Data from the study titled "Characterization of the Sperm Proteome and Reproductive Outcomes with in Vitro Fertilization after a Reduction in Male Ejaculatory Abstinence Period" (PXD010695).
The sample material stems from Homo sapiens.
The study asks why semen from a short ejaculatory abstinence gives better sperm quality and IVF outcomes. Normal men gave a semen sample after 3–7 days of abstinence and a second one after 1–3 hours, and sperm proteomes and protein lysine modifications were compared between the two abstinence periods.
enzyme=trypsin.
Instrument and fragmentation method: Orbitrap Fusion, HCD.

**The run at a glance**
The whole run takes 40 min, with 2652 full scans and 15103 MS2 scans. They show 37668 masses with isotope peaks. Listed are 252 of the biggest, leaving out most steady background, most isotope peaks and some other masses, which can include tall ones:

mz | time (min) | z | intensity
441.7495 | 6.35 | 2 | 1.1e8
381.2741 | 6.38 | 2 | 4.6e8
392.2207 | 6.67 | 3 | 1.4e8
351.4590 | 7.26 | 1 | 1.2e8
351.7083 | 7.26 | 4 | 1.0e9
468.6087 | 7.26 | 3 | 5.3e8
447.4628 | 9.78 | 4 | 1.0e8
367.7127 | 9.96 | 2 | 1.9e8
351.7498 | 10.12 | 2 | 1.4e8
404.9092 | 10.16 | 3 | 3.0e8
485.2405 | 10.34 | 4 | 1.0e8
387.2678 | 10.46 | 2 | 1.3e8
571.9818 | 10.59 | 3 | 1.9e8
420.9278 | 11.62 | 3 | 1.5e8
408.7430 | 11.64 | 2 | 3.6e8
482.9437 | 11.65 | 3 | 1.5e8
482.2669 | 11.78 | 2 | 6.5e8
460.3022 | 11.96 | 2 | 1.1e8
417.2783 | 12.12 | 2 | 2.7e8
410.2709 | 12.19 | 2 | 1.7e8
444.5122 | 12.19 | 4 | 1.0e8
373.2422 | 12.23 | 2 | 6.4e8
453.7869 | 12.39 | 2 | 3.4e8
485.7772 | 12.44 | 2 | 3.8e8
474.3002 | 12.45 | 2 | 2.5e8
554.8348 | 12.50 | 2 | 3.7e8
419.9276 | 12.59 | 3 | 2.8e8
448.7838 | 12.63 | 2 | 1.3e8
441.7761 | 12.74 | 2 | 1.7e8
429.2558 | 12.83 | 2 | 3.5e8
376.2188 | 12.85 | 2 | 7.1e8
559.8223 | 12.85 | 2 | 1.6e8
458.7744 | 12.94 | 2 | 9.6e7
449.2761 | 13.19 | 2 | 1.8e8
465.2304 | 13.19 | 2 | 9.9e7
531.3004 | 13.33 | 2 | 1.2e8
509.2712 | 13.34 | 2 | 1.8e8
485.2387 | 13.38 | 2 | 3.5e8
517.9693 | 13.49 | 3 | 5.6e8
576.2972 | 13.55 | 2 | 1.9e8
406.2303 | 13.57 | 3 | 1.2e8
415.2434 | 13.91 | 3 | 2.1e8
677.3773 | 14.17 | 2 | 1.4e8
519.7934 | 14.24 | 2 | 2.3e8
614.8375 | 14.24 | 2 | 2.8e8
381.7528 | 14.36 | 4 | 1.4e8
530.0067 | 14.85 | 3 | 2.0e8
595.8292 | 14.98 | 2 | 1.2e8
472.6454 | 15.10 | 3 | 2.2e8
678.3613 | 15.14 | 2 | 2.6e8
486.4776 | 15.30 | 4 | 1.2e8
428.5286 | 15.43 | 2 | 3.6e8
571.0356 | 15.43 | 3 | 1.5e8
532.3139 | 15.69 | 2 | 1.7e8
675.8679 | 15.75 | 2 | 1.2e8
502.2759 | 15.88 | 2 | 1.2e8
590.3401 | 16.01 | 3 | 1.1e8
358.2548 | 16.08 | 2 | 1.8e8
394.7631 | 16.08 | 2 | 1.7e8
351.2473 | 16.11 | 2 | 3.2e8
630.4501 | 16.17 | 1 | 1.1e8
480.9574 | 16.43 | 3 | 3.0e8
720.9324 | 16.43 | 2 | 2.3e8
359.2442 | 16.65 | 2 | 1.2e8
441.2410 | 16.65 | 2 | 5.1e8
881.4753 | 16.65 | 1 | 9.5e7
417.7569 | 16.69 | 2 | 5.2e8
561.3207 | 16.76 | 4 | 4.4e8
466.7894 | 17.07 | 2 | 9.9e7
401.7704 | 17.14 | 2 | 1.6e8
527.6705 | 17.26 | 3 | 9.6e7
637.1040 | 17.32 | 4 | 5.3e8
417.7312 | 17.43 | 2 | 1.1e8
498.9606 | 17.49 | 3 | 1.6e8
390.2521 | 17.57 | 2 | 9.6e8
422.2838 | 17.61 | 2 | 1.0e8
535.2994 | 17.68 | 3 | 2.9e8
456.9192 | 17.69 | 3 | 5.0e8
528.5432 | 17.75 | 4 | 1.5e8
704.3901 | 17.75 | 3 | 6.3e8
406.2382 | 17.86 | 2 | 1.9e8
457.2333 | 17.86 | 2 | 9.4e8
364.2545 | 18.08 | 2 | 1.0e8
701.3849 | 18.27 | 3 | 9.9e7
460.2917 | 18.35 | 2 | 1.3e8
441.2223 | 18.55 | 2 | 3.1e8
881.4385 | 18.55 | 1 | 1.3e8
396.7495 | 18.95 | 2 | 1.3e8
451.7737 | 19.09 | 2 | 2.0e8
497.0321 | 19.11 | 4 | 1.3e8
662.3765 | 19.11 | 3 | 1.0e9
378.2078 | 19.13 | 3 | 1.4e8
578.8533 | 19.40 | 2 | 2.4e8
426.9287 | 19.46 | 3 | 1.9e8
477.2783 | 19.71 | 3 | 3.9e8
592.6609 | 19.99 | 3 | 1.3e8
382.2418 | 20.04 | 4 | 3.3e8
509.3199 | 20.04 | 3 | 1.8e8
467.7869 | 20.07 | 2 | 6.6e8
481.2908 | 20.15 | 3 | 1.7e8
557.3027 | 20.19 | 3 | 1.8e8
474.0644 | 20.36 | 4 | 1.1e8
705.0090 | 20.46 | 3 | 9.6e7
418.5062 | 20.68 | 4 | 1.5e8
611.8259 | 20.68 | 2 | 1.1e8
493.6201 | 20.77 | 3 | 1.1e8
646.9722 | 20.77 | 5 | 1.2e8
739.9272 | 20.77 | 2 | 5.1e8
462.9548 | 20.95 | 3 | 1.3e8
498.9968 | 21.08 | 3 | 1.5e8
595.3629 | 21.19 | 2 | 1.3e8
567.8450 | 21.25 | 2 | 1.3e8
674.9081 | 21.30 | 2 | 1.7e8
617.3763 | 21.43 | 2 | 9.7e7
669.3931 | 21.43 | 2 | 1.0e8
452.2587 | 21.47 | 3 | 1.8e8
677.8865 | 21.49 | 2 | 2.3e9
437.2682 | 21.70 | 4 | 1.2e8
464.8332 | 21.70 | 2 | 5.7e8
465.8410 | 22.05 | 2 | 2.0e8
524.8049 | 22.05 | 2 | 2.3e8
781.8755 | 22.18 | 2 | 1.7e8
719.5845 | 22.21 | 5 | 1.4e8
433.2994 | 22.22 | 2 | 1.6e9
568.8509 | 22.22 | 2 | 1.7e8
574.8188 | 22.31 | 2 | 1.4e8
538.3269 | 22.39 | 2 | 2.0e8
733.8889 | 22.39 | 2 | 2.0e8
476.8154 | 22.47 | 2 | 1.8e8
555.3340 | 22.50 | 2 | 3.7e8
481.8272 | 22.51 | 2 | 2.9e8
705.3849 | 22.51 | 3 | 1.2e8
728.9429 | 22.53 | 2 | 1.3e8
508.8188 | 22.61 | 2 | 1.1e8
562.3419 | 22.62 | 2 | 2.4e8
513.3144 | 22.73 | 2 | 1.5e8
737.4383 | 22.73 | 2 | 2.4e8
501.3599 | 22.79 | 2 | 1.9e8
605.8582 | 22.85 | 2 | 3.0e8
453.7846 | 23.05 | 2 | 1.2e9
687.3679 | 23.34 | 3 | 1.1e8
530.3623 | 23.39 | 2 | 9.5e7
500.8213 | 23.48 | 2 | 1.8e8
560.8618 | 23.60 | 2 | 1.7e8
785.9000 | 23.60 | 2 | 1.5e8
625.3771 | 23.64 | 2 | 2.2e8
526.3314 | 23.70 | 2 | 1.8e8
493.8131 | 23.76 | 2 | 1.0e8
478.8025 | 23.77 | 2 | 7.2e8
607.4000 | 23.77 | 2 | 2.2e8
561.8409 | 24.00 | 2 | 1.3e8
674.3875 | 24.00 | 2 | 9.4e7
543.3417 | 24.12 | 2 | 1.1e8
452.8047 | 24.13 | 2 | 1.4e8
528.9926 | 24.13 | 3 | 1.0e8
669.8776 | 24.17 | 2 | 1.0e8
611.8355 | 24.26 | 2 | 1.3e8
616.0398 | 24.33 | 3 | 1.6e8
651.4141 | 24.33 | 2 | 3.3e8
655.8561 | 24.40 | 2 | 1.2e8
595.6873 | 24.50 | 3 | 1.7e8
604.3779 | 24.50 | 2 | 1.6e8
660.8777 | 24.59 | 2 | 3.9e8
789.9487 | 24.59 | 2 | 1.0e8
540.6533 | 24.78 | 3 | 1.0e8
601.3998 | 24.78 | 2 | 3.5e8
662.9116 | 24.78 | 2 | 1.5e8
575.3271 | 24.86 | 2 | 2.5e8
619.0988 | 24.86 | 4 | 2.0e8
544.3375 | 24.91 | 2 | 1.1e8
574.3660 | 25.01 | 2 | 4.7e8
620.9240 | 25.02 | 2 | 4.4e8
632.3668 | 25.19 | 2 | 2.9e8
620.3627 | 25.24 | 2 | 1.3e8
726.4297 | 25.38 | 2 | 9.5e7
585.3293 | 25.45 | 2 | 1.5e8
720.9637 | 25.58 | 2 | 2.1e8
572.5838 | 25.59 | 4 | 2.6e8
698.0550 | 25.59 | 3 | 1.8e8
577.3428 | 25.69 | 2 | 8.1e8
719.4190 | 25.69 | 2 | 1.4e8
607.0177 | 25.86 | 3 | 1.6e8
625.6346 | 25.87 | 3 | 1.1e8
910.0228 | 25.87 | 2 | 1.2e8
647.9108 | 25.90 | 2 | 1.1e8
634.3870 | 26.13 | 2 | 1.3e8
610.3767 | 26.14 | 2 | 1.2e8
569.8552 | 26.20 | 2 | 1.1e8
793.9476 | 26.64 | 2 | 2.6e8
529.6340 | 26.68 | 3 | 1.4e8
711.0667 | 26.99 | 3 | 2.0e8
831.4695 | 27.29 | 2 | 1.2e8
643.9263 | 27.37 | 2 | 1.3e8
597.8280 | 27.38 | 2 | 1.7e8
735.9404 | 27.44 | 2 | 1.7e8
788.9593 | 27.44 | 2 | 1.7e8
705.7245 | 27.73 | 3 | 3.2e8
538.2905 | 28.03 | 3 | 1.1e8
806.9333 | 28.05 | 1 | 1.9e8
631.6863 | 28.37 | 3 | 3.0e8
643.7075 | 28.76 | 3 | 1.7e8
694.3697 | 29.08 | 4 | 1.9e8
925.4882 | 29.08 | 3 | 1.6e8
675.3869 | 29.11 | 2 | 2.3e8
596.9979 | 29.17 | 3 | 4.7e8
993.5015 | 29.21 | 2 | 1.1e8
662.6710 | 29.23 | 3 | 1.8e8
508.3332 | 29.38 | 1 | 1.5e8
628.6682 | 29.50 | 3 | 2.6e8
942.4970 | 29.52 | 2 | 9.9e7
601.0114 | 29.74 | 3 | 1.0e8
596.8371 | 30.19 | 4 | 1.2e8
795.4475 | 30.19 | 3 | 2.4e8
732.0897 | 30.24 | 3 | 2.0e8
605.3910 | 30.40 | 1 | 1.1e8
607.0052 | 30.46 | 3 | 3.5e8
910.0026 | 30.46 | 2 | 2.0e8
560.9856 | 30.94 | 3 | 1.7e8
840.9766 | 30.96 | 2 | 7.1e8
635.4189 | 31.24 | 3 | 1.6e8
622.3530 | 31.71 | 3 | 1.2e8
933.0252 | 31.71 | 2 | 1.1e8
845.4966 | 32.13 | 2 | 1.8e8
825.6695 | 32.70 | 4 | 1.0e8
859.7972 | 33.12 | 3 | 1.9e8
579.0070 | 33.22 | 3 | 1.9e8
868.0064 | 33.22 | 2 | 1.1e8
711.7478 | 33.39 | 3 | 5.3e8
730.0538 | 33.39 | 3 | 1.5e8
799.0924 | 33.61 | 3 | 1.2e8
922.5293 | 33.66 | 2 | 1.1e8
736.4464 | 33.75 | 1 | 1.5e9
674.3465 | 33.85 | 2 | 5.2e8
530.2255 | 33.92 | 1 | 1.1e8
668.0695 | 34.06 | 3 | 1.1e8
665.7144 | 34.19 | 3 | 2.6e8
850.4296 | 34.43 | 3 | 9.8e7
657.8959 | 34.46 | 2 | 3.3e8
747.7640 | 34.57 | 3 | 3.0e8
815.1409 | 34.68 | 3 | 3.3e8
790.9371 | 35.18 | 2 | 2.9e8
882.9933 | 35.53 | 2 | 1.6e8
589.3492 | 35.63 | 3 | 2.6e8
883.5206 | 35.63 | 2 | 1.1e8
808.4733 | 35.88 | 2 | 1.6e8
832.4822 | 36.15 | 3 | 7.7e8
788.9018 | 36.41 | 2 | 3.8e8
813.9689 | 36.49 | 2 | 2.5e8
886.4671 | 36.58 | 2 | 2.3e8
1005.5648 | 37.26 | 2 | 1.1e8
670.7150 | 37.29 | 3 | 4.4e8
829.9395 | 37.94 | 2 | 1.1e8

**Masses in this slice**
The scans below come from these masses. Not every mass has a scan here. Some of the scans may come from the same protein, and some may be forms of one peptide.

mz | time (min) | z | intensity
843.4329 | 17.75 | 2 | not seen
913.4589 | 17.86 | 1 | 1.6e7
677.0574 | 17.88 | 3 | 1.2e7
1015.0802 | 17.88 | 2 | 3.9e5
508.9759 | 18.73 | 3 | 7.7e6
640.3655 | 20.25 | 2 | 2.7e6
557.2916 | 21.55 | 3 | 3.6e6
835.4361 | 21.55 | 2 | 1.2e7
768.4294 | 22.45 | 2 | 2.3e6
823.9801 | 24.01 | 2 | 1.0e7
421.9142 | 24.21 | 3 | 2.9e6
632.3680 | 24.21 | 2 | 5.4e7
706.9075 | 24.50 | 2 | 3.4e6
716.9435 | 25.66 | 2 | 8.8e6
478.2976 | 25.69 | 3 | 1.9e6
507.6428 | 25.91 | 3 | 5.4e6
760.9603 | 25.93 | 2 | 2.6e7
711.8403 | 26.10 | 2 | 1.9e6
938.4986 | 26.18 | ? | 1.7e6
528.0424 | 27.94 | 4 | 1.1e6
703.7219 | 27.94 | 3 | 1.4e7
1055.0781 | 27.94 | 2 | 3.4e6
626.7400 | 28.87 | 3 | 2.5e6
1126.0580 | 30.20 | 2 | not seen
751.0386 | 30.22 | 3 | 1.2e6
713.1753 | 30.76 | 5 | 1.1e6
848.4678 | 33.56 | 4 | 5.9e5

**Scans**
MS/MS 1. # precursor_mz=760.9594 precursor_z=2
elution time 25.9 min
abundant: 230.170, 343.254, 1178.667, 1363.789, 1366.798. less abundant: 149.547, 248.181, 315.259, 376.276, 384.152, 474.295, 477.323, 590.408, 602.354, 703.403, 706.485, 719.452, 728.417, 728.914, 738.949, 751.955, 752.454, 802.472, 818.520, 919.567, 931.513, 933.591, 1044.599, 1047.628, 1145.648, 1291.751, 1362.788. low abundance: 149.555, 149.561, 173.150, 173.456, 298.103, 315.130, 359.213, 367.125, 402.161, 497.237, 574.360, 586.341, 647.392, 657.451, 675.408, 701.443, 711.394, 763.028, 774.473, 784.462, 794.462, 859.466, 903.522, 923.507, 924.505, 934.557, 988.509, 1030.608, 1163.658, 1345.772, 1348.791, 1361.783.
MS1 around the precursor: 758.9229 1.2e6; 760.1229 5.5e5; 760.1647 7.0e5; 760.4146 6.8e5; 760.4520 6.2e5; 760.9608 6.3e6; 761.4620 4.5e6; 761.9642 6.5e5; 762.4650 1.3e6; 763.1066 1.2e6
Candidate peptides:
1. (+229.16)-IMQTVEITK(+229.16) [99%]
Source protein: Isoform 7 of Septin-4 (SEPTIN4, O43236-7) (or a close relative)
Labelled peaks: whole tag (230.170), a(1) (315.259), b(1) (343.254), y(1) (376.276), b(2) (474.295), y(2) (477.323), a(3) (574.360), y(3) (590.408), b(3) (602.354), a(4) (675.408), y(4)-18 (701.443), b(4) (703.403), y(4) (719.452), precursor-18^2+ (751.955), precursor-17^2+ (752.454), a(5) (774.473), b(5)-18 (784.462), b(5) (802.472), y(5) (818.520), a(6) (903.522), y(6) (919.567), b(6) (931.513), y(7)-17 (1030.608), b(7) (1044.599), y(7) (1047.628), b(8) (1145.648), y(8) (1178.667)

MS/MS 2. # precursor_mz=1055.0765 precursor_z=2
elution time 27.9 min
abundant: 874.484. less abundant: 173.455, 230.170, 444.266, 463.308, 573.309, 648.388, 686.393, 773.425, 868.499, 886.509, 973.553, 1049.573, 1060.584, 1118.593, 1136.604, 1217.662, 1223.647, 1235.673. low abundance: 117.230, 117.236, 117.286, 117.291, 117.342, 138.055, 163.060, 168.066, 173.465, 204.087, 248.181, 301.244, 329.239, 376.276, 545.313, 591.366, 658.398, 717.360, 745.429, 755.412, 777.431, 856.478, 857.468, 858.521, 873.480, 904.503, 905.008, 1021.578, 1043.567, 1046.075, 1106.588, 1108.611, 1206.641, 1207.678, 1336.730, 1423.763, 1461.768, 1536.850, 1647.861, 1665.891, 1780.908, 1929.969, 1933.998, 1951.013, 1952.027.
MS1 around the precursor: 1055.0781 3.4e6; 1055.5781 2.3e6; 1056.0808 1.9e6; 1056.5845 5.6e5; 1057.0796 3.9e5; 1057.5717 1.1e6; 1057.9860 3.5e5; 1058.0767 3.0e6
Candidate peptides:
1. (+229.16)-VDELSLYSVPEGQSK(+229.16) [99%]
Source protein: MICOS complex subunit MIC26 (APOO, Q9BUR5)
Labelled peaks: whole tag (230.170), a(1) (301.244), b(1) (329.239), y(1) (376.276), b(2) (444.266), y(2) (463.308), a(3) (545.313), b(3) (573.309), y(3) (591.366), y(4) (648.388), a(4) (658.398), b(4) (686.393), a(5) (745.429), b(5)-18 (755.412), b(5) (773.425), y(5) (777.431), y(6)-18 (856.478), b(6)-18 (868.499), y(6) (874.484), b(6) (886.509), y(7) (973.553), a(7) (1021.578), y(8)-17 (1043.567), precursor-18^2+ (1046.075), b(7) (1049.573), y(8) (1060.584), a(8) (1108.611), b(8)-18 (1118.593), b(8) (1136.604), a(9) (1207.678), b(9)-18 (1217.662), y(9) (1223.647), b(9) (1235.673), y(10) (1336.730), y(11) (1423.763), b(11) (1461.768), y(12) (1536.850), y(13) (1665.891), y(14) (1780.908)

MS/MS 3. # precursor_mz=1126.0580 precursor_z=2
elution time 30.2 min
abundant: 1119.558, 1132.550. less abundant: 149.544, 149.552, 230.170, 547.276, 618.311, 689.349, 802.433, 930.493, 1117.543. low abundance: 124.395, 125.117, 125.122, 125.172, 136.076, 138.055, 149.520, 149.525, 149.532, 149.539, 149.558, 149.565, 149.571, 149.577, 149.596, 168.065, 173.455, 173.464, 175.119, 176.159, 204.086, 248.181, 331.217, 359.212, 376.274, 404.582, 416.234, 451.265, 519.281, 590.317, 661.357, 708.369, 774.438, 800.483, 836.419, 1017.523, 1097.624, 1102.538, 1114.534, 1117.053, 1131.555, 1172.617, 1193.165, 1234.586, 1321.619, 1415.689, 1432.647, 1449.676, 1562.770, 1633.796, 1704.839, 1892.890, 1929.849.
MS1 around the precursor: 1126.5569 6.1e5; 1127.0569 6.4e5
Candidate peptides:
1. (+229.16)-EGMAALQSDPWQQELYR [99%]
Source protein: Very long-chain specific acyl-CoA dehydrogenase, mitochondrial (ACADVL, P49748)
Labelled peaks: Y immonium (136.076), y(1) (175.119), whole tag (230.170), a(1) (331.217), b(1) (359.212), b(2) (416.234), y(3) (451.265), a(3) (519.281), b(3) (547.276), a(4) (590.317), b(4) (618.311), a(5) (661.357), b(5) (689.349), y(5) (708.369), a(6) (774.438), b(6) (802.433), y(6) (836.419), b(7) (930.493), b(8) (1017.523), y(8)-17 (1102.538), b(9)-18 (1114.534), precursor-18^2+ (1117.053), precursor-17^2+ (1117.543), y(8) (1119.558), b(9) (1132.550), y(9) (1234.586), y(10) (1321.619), b(11) (1415.689), y(11)-17 (1432.647), y(11) (1449.676), y(12) (1562.770), y(13) (1633.796), y(14) (1704.839), y(16) (1892.890)

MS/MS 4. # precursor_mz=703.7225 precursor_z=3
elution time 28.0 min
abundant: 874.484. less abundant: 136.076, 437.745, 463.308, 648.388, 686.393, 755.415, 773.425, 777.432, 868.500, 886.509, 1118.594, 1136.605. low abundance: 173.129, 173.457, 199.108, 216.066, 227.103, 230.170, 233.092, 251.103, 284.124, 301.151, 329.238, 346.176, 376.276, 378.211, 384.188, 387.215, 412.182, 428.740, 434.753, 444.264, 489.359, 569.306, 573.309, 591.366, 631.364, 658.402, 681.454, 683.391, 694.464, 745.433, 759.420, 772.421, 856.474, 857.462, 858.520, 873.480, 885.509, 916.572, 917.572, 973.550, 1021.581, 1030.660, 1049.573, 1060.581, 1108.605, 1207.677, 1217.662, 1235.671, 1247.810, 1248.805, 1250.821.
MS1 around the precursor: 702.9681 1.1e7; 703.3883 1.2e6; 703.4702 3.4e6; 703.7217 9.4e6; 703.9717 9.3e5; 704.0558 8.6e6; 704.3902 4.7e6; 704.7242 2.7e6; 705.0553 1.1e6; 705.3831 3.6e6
Same neutral mass as scan 2, in a different charge state and at about the same time. The peaks in common include that scan's y(1), y(2), y(3), y(4), y(5), y(6), y(7) and y(8).
Candidate peptides:
1. (+229.16)-VDELSLYSVPEGQSK(+229.16) [99%]
Source protein: MICOS complex subunit MIC26 (APOO, Q9BUR5)
Labelled peaks: Y immonium (136.076), internal PE-28 (199.108), internal PE (227.103), whole tag (230.170), internal YS-18 (233.092), internal YS (251.103), internal PEG (284.124), b(1) (329.238), y(1) (376.276), internal PEGQ (412.182), y(6)-18^2+ (428.740), y(6)^2+ (437.745), b(2) (444.264), y(2) (463.308), b(3) (573.309), y(3) (591.366), y(4)-17 (631.364), y(4) (648.388), a(4) (658.402), b(4) (686.393), a(5) (745.433), b(5)-18 (755.415), y(5)-18 (759.420), b(5) (773.425), y(5) (777.432), y(6)-18 (856.474), y(6)-17 (857.462), a(6) (858.520), b(6)-18 (868.500), y(6) (874.484), b(6) (886.509), y(7) (973.550), a(7) (1021.581), b(7) (1049.573), y(8) (1060.581), a(8) (1108.605), b(8)-18 (1118.594), b(8) (1136.605), a(9) (1207.677), b(9)-18 (1217.662), b(9) (1235.671)

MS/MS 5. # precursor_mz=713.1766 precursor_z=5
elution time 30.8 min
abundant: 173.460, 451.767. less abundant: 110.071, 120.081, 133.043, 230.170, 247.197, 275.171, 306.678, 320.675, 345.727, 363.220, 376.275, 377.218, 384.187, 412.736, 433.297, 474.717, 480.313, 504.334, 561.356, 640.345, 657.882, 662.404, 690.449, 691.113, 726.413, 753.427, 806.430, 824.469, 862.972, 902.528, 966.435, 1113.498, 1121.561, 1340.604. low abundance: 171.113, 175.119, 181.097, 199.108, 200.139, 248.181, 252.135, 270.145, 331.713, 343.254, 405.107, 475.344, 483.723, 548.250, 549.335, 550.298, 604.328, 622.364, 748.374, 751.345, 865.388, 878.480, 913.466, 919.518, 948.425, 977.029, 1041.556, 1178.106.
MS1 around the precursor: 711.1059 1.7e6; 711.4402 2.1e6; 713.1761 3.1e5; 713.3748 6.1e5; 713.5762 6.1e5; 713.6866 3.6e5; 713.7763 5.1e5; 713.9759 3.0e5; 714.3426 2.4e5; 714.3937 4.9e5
Candidate peptides:
1. (+229.16)-LHC(+57.02)LAPTANIC(+57.02)EDIIC(+57.02)HALLDPDK(+229.16)GTR [99%]
Source protein: Protein DOP1B (DOP1B, Q9Y3R5)
Labelled peaks: H immonium (110.071), C(cam) immonium (133.043), internal PT-28 (171.113), y(1) (175.119), internal PT-18 (181.097), internal PT (199.108), whole tag (230.170), internal APT-18 (252.135), internal APT (270.145), b(3)^2+ (320.675), b(1) (343.254), y(4)^2+ (345.727), b(4)^2+ (377.218), internal PTAN (384.187), internal C(+57.02)ED (405.107), b(5)^2+ (412.736), y(6)^2+ (451.767), b(2) (480.313), b(9)^2+ (604.328), y(9)^2+ (622.364), b(3) (640.345), y(10)^2+ (657.882), y(4) (690.449), y(11)^2+ (726.413), b(4) (753.427), y(12)^2+ (806.430), b(5) (824.469), y(13)^2+ (862.972), y(6) (902.528), y(22)^3+ (913.466), y(14)^2+ (919.518), y(15)^2+ (977.029), y(16)^2+ (1041.556), y(17)^2+ (1121.561), y(18)^2+ (1178.106)

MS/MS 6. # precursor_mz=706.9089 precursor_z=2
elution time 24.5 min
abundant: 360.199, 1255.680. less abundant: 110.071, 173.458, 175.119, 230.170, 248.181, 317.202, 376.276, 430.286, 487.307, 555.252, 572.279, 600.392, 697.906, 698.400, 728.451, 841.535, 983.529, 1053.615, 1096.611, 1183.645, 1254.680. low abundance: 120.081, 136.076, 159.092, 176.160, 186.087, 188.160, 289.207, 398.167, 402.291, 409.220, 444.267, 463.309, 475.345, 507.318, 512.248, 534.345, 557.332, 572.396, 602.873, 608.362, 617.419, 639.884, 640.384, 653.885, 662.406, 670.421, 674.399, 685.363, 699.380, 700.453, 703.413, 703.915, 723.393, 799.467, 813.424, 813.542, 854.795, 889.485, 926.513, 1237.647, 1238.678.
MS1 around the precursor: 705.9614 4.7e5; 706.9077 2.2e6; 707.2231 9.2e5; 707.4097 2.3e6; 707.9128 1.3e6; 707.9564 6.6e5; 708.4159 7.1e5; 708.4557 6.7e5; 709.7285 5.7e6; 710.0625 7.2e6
Candidate peptides:
1. (+229.16)-SLGLQLPDGQR [99%]
Source protein: Phosphoribosylformylglycinamidine synthase (PFAS, O15067)
Labelled peaks: y(1) (175.119), internal GQ (186.087), whole tag (230.170), a(1) (289.207), b(1) (317.202), y(3) (360.199), internal PDGQ (398.167), a(2) (402.291), b(2) (430.286), b(3) (487.307), y(5)-17 (555.252), y(5) (572.279), a(4) (572.396), b(4) (600.392), y(6) (685.363), precursor-18^2+ (697.906), precursor-17^2+ (698.400), a(5) (700.453), b(5) (728.451), y(7) (813.424), a(6) (813.542), b(6) (841.535), y(8) (926.513), y(9) (983.529), b(8) (1053.615), y(10) (1096.611)

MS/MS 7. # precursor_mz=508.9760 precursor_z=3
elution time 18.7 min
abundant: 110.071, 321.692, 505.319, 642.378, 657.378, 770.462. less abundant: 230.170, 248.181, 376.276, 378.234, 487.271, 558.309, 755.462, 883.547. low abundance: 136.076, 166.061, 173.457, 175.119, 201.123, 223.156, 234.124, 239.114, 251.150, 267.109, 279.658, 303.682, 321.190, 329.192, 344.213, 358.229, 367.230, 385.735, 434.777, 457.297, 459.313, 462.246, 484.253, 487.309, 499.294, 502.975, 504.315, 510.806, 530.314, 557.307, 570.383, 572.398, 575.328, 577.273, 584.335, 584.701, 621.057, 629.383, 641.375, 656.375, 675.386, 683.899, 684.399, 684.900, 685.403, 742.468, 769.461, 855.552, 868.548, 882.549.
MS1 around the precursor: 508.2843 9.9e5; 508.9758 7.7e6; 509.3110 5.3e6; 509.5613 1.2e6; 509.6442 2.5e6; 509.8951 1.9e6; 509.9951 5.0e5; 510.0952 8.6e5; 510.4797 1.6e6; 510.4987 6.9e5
Candidate peptides:
1. (+229.16)-QEAVLLHEK(+229.16) [99%]
Source protein: Intraflagellar transport protein 74 homolog (IFT74, Q96LB3)
Labelled peaks: H immonium (110.071), internal LH-28 (223.156), whole tag (230.170), internal HE-28 (239.114), internal LH (251.150), internal HE (267.109), y(3)^2+ (321.692), b(1) (358.229), y(1) (376.276), y(4)^2+ (378.234), y(5)^2+ (434.777), b(2) (487.271), y(2)-18 (487.309), precursor-18^3+ (502.975), y(2) (505.319), b(7)^2+ (510.806), a(3) (530.314), b(3) (558.309), b(8)^2+ (575.328), a(4) (629.383), y(3) (642.378), b(4) (657.378), a(5) (742.468), y(4) (755.462), b(5) (770.462), a(6) (855.552), y(5) (868.548), b(6) (883.547)

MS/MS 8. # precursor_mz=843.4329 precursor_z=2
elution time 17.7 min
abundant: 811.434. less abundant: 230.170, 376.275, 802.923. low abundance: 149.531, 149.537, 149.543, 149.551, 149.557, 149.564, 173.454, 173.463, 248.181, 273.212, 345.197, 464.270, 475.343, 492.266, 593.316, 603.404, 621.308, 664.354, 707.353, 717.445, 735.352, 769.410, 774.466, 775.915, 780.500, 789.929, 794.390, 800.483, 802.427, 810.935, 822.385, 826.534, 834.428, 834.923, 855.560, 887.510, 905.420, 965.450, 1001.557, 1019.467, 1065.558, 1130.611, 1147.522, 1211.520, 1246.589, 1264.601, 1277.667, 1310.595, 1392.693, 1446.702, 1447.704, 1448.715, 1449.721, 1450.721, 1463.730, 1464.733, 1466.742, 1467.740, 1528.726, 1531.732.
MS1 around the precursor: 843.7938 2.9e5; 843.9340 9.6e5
Candidate peptides:
1. (+229.16)-DFENSM(+15.99)NQVK(+229.16) [99%]
Source protein: Enoyl-CoA delta isomerase 2 (ECI2, O75521)
Labelled peaks: whole tag (230.170), b(1) (345.197), y(1) (376.275), a(2) (464.270), y(2) (475.343), b(2) (492.266), a(3) (593.316), y(3) (603.404), b(3) (621.308), a(4) (707.353), y(4) (717.445), b(4) (735.352), a(5) (794.390), y(5)-64 (800.483), precursor-64^2+ (811.434), b(5) (822.385), precursor-18^2+ (834.428), precursor-17^2+ (834.923), y(6)-64 (887.510), b(6)-64 (905.420), y(7)-64 (1001.557), b(7)-64 (1019.467), y(7) (1065.558), b(8)-64 (1147.522), b(8) (1211.520), b(9)-64 (1246.589), y(9)-64 (1277.667), b(9) (1310.595)

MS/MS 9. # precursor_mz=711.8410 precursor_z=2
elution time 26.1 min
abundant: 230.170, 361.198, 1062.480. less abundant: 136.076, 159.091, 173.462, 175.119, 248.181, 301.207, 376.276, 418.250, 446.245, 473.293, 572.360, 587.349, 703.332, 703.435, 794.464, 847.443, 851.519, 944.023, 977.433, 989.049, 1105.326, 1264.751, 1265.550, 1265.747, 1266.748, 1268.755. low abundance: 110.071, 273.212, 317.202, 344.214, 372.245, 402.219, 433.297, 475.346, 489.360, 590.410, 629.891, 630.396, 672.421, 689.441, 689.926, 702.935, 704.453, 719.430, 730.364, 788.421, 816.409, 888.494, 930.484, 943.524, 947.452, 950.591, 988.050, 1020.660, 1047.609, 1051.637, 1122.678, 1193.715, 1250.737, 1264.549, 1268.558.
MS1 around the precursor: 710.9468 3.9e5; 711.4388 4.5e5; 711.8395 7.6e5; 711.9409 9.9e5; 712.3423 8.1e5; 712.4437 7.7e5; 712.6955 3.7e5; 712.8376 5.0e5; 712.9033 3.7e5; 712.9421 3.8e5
Candidate peptides:
1. (+229.16)-SEPC(+57.02)LMDWR [99%]
Source protein: Leukemia inhibitory factor receptor (LIFR, P42702)
Labelled peaks: W immonium (159.091), y(1) (175.119), whole tag (230.170), b(1) (317.202), y(2) (361.198), a(2) (418.250), b(2) (446.245), b(4) (703.332), a(5) (788.421), b(5) (816.409), b(6) (947.452), y(7) (977.433), b(7) (1062.480)

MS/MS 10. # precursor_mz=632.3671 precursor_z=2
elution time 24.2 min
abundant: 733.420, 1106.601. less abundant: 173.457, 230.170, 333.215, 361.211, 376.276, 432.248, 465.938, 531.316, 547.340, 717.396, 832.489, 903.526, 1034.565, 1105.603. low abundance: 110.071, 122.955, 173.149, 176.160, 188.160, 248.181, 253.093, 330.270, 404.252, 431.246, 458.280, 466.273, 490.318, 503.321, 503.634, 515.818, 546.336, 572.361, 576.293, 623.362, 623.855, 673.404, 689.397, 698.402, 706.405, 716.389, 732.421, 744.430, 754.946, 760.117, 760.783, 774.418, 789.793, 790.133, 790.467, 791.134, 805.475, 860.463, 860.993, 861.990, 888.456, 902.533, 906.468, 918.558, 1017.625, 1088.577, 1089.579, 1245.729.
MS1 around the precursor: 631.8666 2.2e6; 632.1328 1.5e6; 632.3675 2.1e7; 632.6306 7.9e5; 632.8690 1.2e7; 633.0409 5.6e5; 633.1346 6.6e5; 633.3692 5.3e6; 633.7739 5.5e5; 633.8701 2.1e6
Candidate peptides:
1. (+229.16)-MAVWGNK(+229.16) [99%]
Source protein: Glutathione S-transferase Mu 1 (GSTM1, P09488) (or a close relative)
Labelled peaks: whole tag (230.170), a(1) (333.215), b(1) (361.211), y(1) (376.276), a(2) (404.252), b(2) (432.248), y(2) (490.318), a(3) (503.321), b(3) (531.316), y(3) (547.340), precursor-18^2+ (623.362), precursor-17^2+ (623.855), a(4) (689.397), y(4)-17 (716.389), b(4) (717.396), y(4) (733.420), b(5) (774.418), y(5) (832.489), a(6) (860.463), b(6) (888.456), y(6) (903.526)

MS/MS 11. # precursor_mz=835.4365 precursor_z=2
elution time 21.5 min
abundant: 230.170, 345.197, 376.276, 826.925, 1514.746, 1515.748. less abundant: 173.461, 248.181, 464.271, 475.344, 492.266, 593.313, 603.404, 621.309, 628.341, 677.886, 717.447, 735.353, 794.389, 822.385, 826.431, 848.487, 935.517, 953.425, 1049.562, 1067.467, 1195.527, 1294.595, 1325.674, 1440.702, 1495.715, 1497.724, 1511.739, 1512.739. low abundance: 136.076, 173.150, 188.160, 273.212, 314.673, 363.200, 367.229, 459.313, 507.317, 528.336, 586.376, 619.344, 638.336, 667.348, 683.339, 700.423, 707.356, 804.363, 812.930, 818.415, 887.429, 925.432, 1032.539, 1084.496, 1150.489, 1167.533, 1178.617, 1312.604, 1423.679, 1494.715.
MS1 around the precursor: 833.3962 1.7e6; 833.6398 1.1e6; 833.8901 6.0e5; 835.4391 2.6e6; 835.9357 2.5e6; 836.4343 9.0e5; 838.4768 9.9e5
Relative to scan 8, this peptide measures about 15.99 Da lighter. Shared peaks include that scan's b(2), b(3), b(4), b(5), y(1), y(2), y(3) and y(4). Shifted by that mass: scan 8's b(8) to 1195.527, b(9) to 1294.595, y(7) to 1049.562.
Candidate peptides:
1. (+229.16)-DFENSMNQVK(+229.16) [99%]
Source protein: Enoyl-CoA delta isomerase 2 (ECI2, O75521)
Labelled peaks: whole tag (230.170), b(1) (345.197), y(1) (376.276), a(2) (464.271), y(2) (475.344), b(2) (492.266), y(3)-17 (586.376), a(3) (593.313), y(3) (603.404), b(3) (621.309), y(4)-17 (700.423), a(4) (707.356), y(4) (717.447), b(4) (735.353), a(5) (794.389), b(5) (822.385), precursor-18^2+ (826.431), precursor-17^2+ (826.925), y(5) (848.487), a(6) (925.432), y(6) (935.517), b(6) (953.425), y(7)-17 (1032.539), y(7) (1049.562), b(7) (1067.467), a(8) (1167.533), b(8) (1195.527), b(9) (1294.595), y(9) (1325.674)

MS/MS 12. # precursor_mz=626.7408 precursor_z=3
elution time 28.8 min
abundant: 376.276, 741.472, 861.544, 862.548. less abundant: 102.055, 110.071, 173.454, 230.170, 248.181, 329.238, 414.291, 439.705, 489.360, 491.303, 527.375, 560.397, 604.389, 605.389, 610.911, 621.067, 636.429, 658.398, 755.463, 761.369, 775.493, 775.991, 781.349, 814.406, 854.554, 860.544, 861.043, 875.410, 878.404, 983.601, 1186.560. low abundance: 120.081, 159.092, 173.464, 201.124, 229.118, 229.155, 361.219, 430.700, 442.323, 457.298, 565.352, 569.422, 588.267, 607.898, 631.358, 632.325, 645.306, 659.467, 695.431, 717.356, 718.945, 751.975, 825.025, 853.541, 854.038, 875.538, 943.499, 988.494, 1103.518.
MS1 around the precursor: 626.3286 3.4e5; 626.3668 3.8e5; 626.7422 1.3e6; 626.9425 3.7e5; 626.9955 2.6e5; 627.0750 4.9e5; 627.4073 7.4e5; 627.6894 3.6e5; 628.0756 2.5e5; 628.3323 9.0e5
Candidate peptides:
1. (+229.16)-VLTDK(+229.16)NLFLK(+229.16) [99%]
Source protein: EF-hand calcium-binding domain-containing protein 3 (EFCAB3, Q8N7B9)
Labelled peaks: F immonium (120.081), whole tag (230.170), b(1) (329.238), y(1) (376.276), b(2) (442.323), y(2) (489.360), b(6)^2+ (565.352), y(6)^2+ (610.911), precursor-17^3+ (621.067), y(3) (636.429), b(4) (658.398), b(8)^2+ (695.431), y(8)^2+ (718.945), b(9)^2+ (751.975), y(9)^2+ (775.493), y(9)^2+ isotope (775.991)

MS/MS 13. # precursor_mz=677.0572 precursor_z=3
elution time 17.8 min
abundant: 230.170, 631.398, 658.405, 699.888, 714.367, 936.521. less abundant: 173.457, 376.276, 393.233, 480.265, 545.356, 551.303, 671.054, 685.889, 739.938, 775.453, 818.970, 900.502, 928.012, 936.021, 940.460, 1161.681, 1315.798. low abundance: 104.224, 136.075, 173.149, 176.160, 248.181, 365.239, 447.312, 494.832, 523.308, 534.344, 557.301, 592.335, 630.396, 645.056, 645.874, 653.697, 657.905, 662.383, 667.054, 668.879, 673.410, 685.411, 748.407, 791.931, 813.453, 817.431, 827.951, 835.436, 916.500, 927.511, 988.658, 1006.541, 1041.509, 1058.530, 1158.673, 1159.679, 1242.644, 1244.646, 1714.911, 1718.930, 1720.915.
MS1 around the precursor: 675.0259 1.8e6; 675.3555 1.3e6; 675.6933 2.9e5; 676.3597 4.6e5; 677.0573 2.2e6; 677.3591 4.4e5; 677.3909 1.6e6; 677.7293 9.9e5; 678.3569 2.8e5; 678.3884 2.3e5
Candidate peptides:
1. (+229.16)-YSAYPETK(+229.16)PSAK(+229.16) [99%]
Source protein: Isoform 7 of Septin-4 (SEPTIN4, O43236-7) (or a close relative)
Labelled peaks: Y immonium (136.075), whole tag (230.170), a(1) (365.239), y(1) (376.276), b(1) (393.233), y(2) (447.312), b(2) (480.265), y(5)^2+ (494.832), a(3) (523.308), y(3) (534.344), y(6)^2+ (545.356), b(3) (551.303), y(4) (631.398), y(8)^2+ (658.405), precursor-18^3+ (671.054), internal PETK(+229.16) (685.411), b(8)^2+ (699.888), b(4) (714.367), y(9)^2+ (739.938), b(9)^2+ (748.407), y(10)^2+ (775.453), b(10)^2+ (791.931), y(11)^2+ (818.970), b(6) (940.460), y(5) (988.658), b(7) (1041.509), y(8) (1315.798)

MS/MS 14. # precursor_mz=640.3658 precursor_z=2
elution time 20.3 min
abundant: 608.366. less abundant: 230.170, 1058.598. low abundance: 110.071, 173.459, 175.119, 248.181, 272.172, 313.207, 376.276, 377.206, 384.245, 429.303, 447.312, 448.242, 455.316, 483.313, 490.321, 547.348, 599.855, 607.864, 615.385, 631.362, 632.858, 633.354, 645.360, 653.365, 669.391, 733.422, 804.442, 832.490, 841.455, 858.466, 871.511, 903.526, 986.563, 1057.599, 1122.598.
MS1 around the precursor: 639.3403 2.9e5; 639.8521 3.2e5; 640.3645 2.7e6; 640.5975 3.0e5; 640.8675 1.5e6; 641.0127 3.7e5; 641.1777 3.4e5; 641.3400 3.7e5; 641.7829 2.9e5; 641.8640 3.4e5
Compared with scan 10, this peptide measures about 16.00 Da heavier. Recurring here: scan 10's y(1), y(2), y(3), y(4), y(5) and y(6). Shifted by that mass: that scan's b(1) to 377.206, b(2) to 448.242.
Candidate peptides:
1. (+229.16)-M(+15.99)AVWGNK(+229.16) [90%]
Source protein: Glutathione S-transferase Mu 1 (GSTM1, P09488) (or a close relative)
Labelled peaks: whole tag (230.170), y(1) (376.276), b(1) (377.206), b(2)-64 (384.245), b(2) (448.242), b(3)-64 (483.313), y(2) (490.321), y(3) (547.348), precursor-64^2+ (608.366), precursor-18^2+ (631.362), b(4)-64 (669.391), y(4) (733.422), y(5) (832.490), y(6) (903.526)

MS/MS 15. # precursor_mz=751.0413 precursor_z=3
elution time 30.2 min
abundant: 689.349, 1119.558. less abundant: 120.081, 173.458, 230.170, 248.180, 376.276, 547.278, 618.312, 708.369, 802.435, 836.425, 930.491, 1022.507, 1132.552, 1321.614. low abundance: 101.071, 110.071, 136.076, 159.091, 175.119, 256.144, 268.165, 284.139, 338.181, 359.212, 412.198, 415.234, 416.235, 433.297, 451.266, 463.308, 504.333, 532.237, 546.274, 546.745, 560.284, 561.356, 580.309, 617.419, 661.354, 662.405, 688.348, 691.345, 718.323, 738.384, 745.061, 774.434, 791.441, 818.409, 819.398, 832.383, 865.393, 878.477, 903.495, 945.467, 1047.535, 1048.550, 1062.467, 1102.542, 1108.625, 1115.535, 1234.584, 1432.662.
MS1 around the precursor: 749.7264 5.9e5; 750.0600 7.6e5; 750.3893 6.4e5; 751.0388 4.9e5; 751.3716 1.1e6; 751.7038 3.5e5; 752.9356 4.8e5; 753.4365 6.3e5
Same neutral mass as scan 3, at another charge and at about the same time. The peaks in common include that scan's b(9), y(1), y(3), y(5), y(6), y(8), y(9) and y(10).
Candidate peptides:
1. (+229.16)-EGMAALQSDPWQQELYR [99%]
Source protein: Very long-chain specific acyl-CoA dehydrogenase, mitochondrial (ACADVL, P49748)
Labelled peaks: Q immonium (101.071), Y immonium (136.076), W immonium (159.091), y(1) (175.119), whole tag (230.170), internal PW-28 (256.144), internal PW (284.139), y(2) (338.181), b(1) (359.212), internal PWQ (412.198), b(2) (416.235), y(3) (451.266), b(3) (547.278), y(8)^2+ (560.284), y(4) (580.309), b(4) (618.312), a(5) (661.354), b(5) (689.349), y(5)-17 (691.345), y(5) (708.369), a(6) (774.434), b(6) (802.435), y(6)-18 (818.409), y(6)-17 (819.398), y(6) (836.425), b(7) (930.491), y(7) (1022.507), y(8)-17 (1102.542), b(9)-17 (1115.535), y(8) (1119.558), b(9) (1132.552), y(9) (1234.584), y(10) (1321.614), y(11)-17 (1432.662)

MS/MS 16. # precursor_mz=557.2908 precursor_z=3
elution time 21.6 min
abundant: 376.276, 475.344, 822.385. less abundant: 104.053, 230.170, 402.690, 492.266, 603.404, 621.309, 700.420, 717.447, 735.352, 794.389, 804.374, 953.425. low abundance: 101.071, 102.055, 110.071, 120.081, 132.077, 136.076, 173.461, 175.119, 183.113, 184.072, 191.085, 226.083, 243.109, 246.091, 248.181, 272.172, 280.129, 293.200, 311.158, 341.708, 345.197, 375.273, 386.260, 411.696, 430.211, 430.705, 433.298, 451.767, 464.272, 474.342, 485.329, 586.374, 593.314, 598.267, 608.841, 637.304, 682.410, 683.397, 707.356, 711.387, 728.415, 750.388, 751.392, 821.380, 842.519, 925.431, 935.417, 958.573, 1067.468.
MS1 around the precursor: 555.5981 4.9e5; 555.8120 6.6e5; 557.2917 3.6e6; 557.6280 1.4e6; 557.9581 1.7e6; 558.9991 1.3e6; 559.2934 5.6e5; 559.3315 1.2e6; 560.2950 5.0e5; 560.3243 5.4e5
Same neutral mass as scan 11, at another charge and at about the same time. Recurring here: that scan's b(4), b(5), b(6), b(7), y(1), y(2), y(3) and y(4).
Candidate peptides:
1. (+229.16)-DFENSMNQVK(+229.16) [99%]
Source protein: Enoyl-CoA delta isomerase 2 (ECI2, O75521)
Labelled peaks: Q immonium (101.071), E immonium (102.055), M immonium (104.053), F immonium (120.081), whole tag (230.170), internal NQ (243.109), internal MN (246.091), b(1) (345.197), y(1) (376.276), a(2) (464.272), y(2) (475.344), b(2) (492.266), y(3)-17 (586.374), a(3) (593.314), y(3) (603.404), b(3) (621.309), y(4)-17 (700.420), a(4) (707.356), y(4) (717.447), b(4) (735.352), a(5) (794.389), b(5)-18 (804.374), b(5) (822.385), a(6) (925.431), b(6)-18 (935.417), b(6) (953.425), b(7) (1067.468)

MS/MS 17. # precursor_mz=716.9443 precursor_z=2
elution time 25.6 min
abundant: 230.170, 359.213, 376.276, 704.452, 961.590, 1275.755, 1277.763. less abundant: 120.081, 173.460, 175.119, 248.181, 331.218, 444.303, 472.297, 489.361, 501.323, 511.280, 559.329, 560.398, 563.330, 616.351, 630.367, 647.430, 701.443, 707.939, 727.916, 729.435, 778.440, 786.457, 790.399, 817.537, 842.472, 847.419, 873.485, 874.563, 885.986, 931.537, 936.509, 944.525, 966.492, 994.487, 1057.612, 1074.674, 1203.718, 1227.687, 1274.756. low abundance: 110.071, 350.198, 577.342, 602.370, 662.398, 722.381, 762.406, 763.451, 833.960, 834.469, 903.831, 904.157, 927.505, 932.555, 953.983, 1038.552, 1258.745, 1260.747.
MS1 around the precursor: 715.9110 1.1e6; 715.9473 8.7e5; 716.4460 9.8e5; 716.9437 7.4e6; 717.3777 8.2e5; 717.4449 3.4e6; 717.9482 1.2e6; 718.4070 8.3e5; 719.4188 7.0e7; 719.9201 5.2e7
Candidate peptides:
1. (+229.16)-ELSGLGSALK(+229.16) [99%]
Source protein: Very long-chain specific acyl-CoA dehydrogenase, mitochondrial (ACADVL, P49748)
Labelled peaks: whole tag (230.170), a(1) (331.218), b(1) (359.213), y(1) (376.276), a(2) (444.303), b(2) (472.297), y(2) (489.361), b(3) (559.329), y(3) (560.398), b(4) (616.351), y(4) (647.430), a(5) (701.443), y(5) (704.452), precursor-18^2+ (707.939), b(5) (729.435), b(6) (786.457), y(6) (817.537), b(7) (873.485), y(7) (874.563), b(8) (944.525), y(8) (961.590), b(9) (1057.612), y(9) (1074.674)

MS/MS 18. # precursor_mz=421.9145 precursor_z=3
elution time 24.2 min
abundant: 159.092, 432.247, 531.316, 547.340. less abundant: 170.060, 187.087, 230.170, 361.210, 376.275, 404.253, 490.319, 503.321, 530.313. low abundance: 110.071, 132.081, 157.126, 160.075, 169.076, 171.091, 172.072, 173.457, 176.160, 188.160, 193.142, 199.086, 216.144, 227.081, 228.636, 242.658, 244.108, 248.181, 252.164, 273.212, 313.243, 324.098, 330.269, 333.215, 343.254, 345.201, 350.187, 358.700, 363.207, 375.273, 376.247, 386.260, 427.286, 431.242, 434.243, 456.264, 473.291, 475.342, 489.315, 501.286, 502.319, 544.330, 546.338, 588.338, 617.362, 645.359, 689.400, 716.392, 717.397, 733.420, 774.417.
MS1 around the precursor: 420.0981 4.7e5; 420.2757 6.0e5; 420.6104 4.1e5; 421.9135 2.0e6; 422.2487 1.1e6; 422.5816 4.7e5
The same neutral mass as scan 10, in a different charge state and at about the same time. Recurring here: that scan's b(2), b(3), b(4), b(5), y(1), y(2), y(3) and y(4).
Candidate peptides:
1. (+229.16)-MAVWGNK(+229.16) [99%]
Source protein: Glutathione S-transferase Mu 1 (GSTM1, P09488) (or a close relative)
Labelled peaks: W immonium (159.092), internal GN (172.072), whole tag (230.170), internal WG (244.108), a(1) (333.215), y(4)-17^2+ (358.700), b(1) (361.210), y(1) (376.275), a(2) (404.253), b(2) (432.247), y(2)-17 (473.291), y(2) (490.319), a(3) (503.321), y(3)-17 (530.313), b(3) (531.316), y(3) (547.340), a(4) (689.400), y(4)-17 (716.392), b(4) (717.397), y(4) (733.420), b(5) (774.417)

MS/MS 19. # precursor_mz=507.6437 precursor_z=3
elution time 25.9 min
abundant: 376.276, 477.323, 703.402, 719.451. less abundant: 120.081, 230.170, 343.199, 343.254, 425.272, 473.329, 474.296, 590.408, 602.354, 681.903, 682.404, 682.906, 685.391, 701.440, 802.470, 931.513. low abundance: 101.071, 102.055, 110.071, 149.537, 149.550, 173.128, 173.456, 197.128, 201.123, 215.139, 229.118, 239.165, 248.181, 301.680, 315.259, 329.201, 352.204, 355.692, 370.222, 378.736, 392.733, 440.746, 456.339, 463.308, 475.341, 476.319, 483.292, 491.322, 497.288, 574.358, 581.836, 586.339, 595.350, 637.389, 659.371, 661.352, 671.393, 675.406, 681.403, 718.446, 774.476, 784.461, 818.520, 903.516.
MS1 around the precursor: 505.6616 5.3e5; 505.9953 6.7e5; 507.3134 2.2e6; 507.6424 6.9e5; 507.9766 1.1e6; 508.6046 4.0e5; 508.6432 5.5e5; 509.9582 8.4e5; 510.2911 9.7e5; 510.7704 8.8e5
Same neutral mass as scan 1, at another charge and at about the same time. Shared peaks include scan 1's b(4), b(5), b(6), y(1), y(2), y(3), y(4) and y(5).
Candidate peptides:
1. (+229.16)-IMQTVEITK(+229.16) [99%]
Source protein: Isoform 7 of Septin-4 (SEPTIN4, O43236-7) (or a close relative)
Labelled peaks: Q immonium (101.071), E immonium (102.055), internal TV-28 (173.128), internal IT-18 (197.128), internal TV (201.123), internal IT (215.139), internal VE (229.118), whole tag (230.170), y(2)^2+ (239.165), a(1) (315.259), b(1) (343.254), y(1) (376.276), b(2) (474.296), y(2) (477.323), a(3) (574.358), y(3) (590.408), b(3) (602.354), a(4) (675.406), b(4)-18 (685.391), y(4)-18 (701.440), b(4) (703.402), y(4) (719.451), a(5) (774.476), b(5)-18 (784.461), b(5) (802.470), y(5) (818.520), a(6) (903.516), b(6) (931.513)

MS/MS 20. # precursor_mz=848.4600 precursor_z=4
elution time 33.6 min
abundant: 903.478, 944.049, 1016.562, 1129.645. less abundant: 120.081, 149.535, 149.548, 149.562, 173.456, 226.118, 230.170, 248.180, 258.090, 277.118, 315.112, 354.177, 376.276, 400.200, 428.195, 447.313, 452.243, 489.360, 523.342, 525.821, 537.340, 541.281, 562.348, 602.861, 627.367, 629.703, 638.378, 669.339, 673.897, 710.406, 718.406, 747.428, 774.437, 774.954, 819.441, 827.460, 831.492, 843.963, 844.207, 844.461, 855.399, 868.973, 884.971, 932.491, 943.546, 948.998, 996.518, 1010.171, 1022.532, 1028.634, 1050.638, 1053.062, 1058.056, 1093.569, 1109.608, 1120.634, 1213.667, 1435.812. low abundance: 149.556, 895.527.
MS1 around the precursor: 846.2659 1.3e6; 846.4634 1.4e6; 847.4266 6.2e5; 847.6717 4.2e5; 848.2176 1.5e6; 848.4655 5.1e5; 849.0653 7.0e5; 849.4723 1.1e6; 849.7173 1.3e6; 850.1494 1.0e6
Candidate peptides:
1. (+229.16)-K(+229.16)LSASQMAAFQDAYNFFYK(+229.16)DK(+229.16) with an M+1 precursor [90%]
Source protein: EF-hand calcium-binding domain-containing protein 3 (EFCAB3, Q8N7B9)
Labelled peaks: F immonium (120.081), whole tag (230.170), y(1) (376.276), b(6)^2+ (537.340), b(7)^2+ (602.861), b(8)^2+ (638.378), b(9)^2+ (673.897), y(7)^2+ (710.406), b(10)^2+ (747.428), y(9)^2+ (827.460), precursor-17^4+ (843.963), precursor-17^4+ isotope (844.207), precursor-17^4+ 2nd isotope (844.461), b(12)^2+ (868.973), y(10)^2+ (884.971), y(11)^2+ (948.998), y(12)^2+ (1022.532), y(13)^2+ (1058.056), y(14)^2+ (1093.569)

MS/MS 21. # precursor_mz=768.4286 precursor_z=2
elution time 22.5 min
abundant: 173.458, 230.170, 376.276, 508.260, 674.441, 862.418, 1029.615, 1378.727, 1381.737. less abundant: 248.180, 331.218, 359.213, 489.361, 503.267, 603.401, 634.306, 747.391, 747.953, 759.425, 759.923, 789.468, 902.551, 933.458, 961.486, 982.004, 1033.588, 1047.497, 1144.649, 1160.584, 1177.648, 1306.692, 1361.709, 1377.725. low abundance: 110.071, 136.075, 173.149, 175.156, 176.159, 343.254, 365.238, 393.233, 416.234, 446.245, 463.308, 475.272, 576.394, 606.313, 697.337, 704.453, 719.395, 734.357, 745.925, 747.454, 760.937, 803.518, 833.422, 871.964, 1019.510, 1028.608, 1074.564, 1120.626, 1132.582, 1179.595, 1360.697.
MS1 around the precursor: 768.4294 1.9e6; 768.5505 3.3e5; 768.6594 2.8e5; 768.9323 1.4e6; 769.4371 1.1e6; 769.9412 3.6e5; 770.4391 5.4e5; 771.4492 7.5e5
Candidate peptides:
1. (+229.16)-EGSMIDANLK(+229.16) [99%]
Source protein: Conserved oligomeric Golgi complex subunit 4 (COG4, Q9H9E3)
Labelled peaks: whole tag (230.170), a(1) (331.218), b(1) (359.213), y(1) (376.276), b(2) (416.234), a(3) (475.272), y(2) (489.361), b(3) (503.267), y(3) (603.401), a(4) (606.313), b(4) (634.306), y(4) (674.441), a(5) (719.395), b(5) (747.391), precursor-18^2+ (759.425), precursor-17^2+ (759.923), y(5) (789.468), b(6) (862.418), y(6) (902.551), b(7) (933.458), a(8) (1019.510), y(7) (1033.588), b(8) (1047.497), y(8) (1120.626), a(9) (1132.582), b(9) (1160.584), y(9) (1177.648)
Probable second peptide in the scan: (+229.16)-YDPEVQLSK(+229.16), charge 2, m/z 768.94; its peaks: y(2) (463.308), b(2) (508.260), y(3) (576.394), y(4) (704.453), b(4) (734.357), y(5) (803.518), b(5) (833.422), b(6) (961.486), y(7) (1029.615), b(7) (1074.564), y(8) (1144.649)

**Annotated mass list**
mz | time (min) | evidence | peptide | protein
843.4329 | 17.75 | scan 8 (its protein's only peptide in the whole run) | (+229.16)-DFENSM(+15.99)NQVK(+229.16) | ECI2 (rests on one peptide)
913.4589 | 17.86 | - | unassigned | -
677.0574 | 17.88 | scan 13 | (+229.16)-YSAYPETK(+229.16)PSAK(+229.16) | SEPTIN4 (or a close relative)
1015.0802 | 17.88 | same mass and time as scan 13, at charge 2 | (+229.16)-YSAYPETK(+229.16)PSAK(+229.16) | SEPTIN4 (or a close relative)
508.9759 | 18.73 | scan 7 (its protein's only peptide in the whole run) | (+229.16)-QEAVLLHEK(+229.16) | IFT74 (rests on one peptide)
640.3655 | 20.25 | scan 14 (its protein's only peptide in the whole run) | (+229.16)-M(+15.99)AVWGNK(+229.16) | GSTM1 (or a close relative) (rests on one peptide)
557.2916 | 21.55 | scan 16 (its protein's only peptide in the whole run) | (+229.16)-DFENSMNQVK(+229.16) | ECI2 (rests on one peptide)
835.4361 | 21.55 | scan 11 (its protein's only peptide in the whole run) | (+229.16)-DFENSMNQVK(+229.16) | ECI2 (rests on one peptide)
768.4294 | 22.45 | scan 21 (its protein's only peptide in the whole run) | (+229.16)-EGSMIDANLK(+229.16) | COG4 (rests on one peptide)
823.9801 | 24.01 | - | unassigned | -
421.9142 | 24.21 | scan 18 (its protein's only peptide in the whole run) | (+229.16)-MAVWGNK(+229.16) | GSTM1 (or a close relative) (rests on one peptide)
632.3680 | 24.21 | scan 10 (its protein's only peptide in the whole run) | (+229.16)-MAVWGNK(+229.16) | GSTM1 (or a close relative) (rests on one peptide)
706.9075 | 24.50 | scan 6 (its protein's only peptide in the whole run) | (+229.16)-SLGLQLPDGQR | PFAS (rests on one peptide)
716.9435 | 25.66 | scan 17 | (+229.16)-ELSGLGSALK(+229.16) | ACADVL
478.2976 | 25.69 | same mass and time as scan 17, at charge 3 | (+229.16)-ELSGLGSALK(+229.16) | ACADVL
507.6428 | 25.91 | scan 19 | (+229.16)-IMQTVEITK(+229.16) | SEPTIN4 (or a close relative)
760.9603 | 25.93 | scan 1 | (+229.16)-IMQTVEITK(+229.16) | SEPTIN4 (or a close relative)
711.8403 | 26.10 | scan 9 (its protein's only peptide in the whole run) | (+229.16)-SEPC(+57.02)LMDWR | LIFR (rests on one peptide)
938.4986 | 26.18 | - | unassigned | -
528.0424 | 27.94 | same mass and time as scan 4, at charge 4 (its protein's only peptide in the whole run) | (+229.16)-VDELSLYSVPEGQSK(+229.16) | APOO (rests on one peptide)
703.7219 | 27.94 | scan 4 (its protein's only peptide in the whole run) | (+229.16)-VDELSLYSVPEGQSK(+229.16) | APOO (rests on one peptide)
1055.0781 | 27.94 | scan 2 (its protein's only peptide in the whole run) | (+229.16)-VDELSLYSVPEGQSK(+229.16) | APOO (rests on one peptide)
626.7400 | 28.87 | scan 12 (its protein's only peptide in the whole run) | (+229.16)-VLTDK(+229.16)NLFLK(+229.16) | EFCAB3 (rests on one peptide)
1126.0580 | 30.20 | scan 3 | (+229.16)-EGMAALQSDPWQQELYR | ACADVL
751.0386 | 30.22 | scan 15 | (+229.16)-EGMAALQSDPWQQELYR | ACADVL
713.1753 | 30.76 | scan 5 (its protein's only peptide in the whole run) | (+229.16)-LHC(+57.02)LAPTANIC(+57.02)EDIIC(+57.02)HALLDPDK(+229.16)GTR | DOP1B (rests on one peptide)
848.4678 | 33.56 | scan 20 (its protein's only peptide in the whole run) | (+229.16)-K(+229.16)LSASQMAAFQDAYNFFYK(+229.16)DK(+229.16) with an M+1 precursor | EFCAB3 (rests on one peptide)

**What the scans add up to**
- Scans 1, 13 and 19: 2 peptides of Isoform 7 of Septin-4 (SEPTIN4, O43236-7). These scans cover residues 299-310 and 700-708 of its 996 residues. Each could also come from a close relative.
- Scans 3, 15 and 17: 2 peptides of Very long-chain specific acyl-CoA dehydrogenase, mitochondrial (ACADVL, P49748). These scans cover residues 483-492 and 616-632 of its 655 residues.
- Scans 12 and 20: 2 peptides of EF-hand calcium-binding domain-containing protein 3 (EFCAB3, Q8N7B9). These scans cover residues 43-63 and 111-120 of its 438 residues.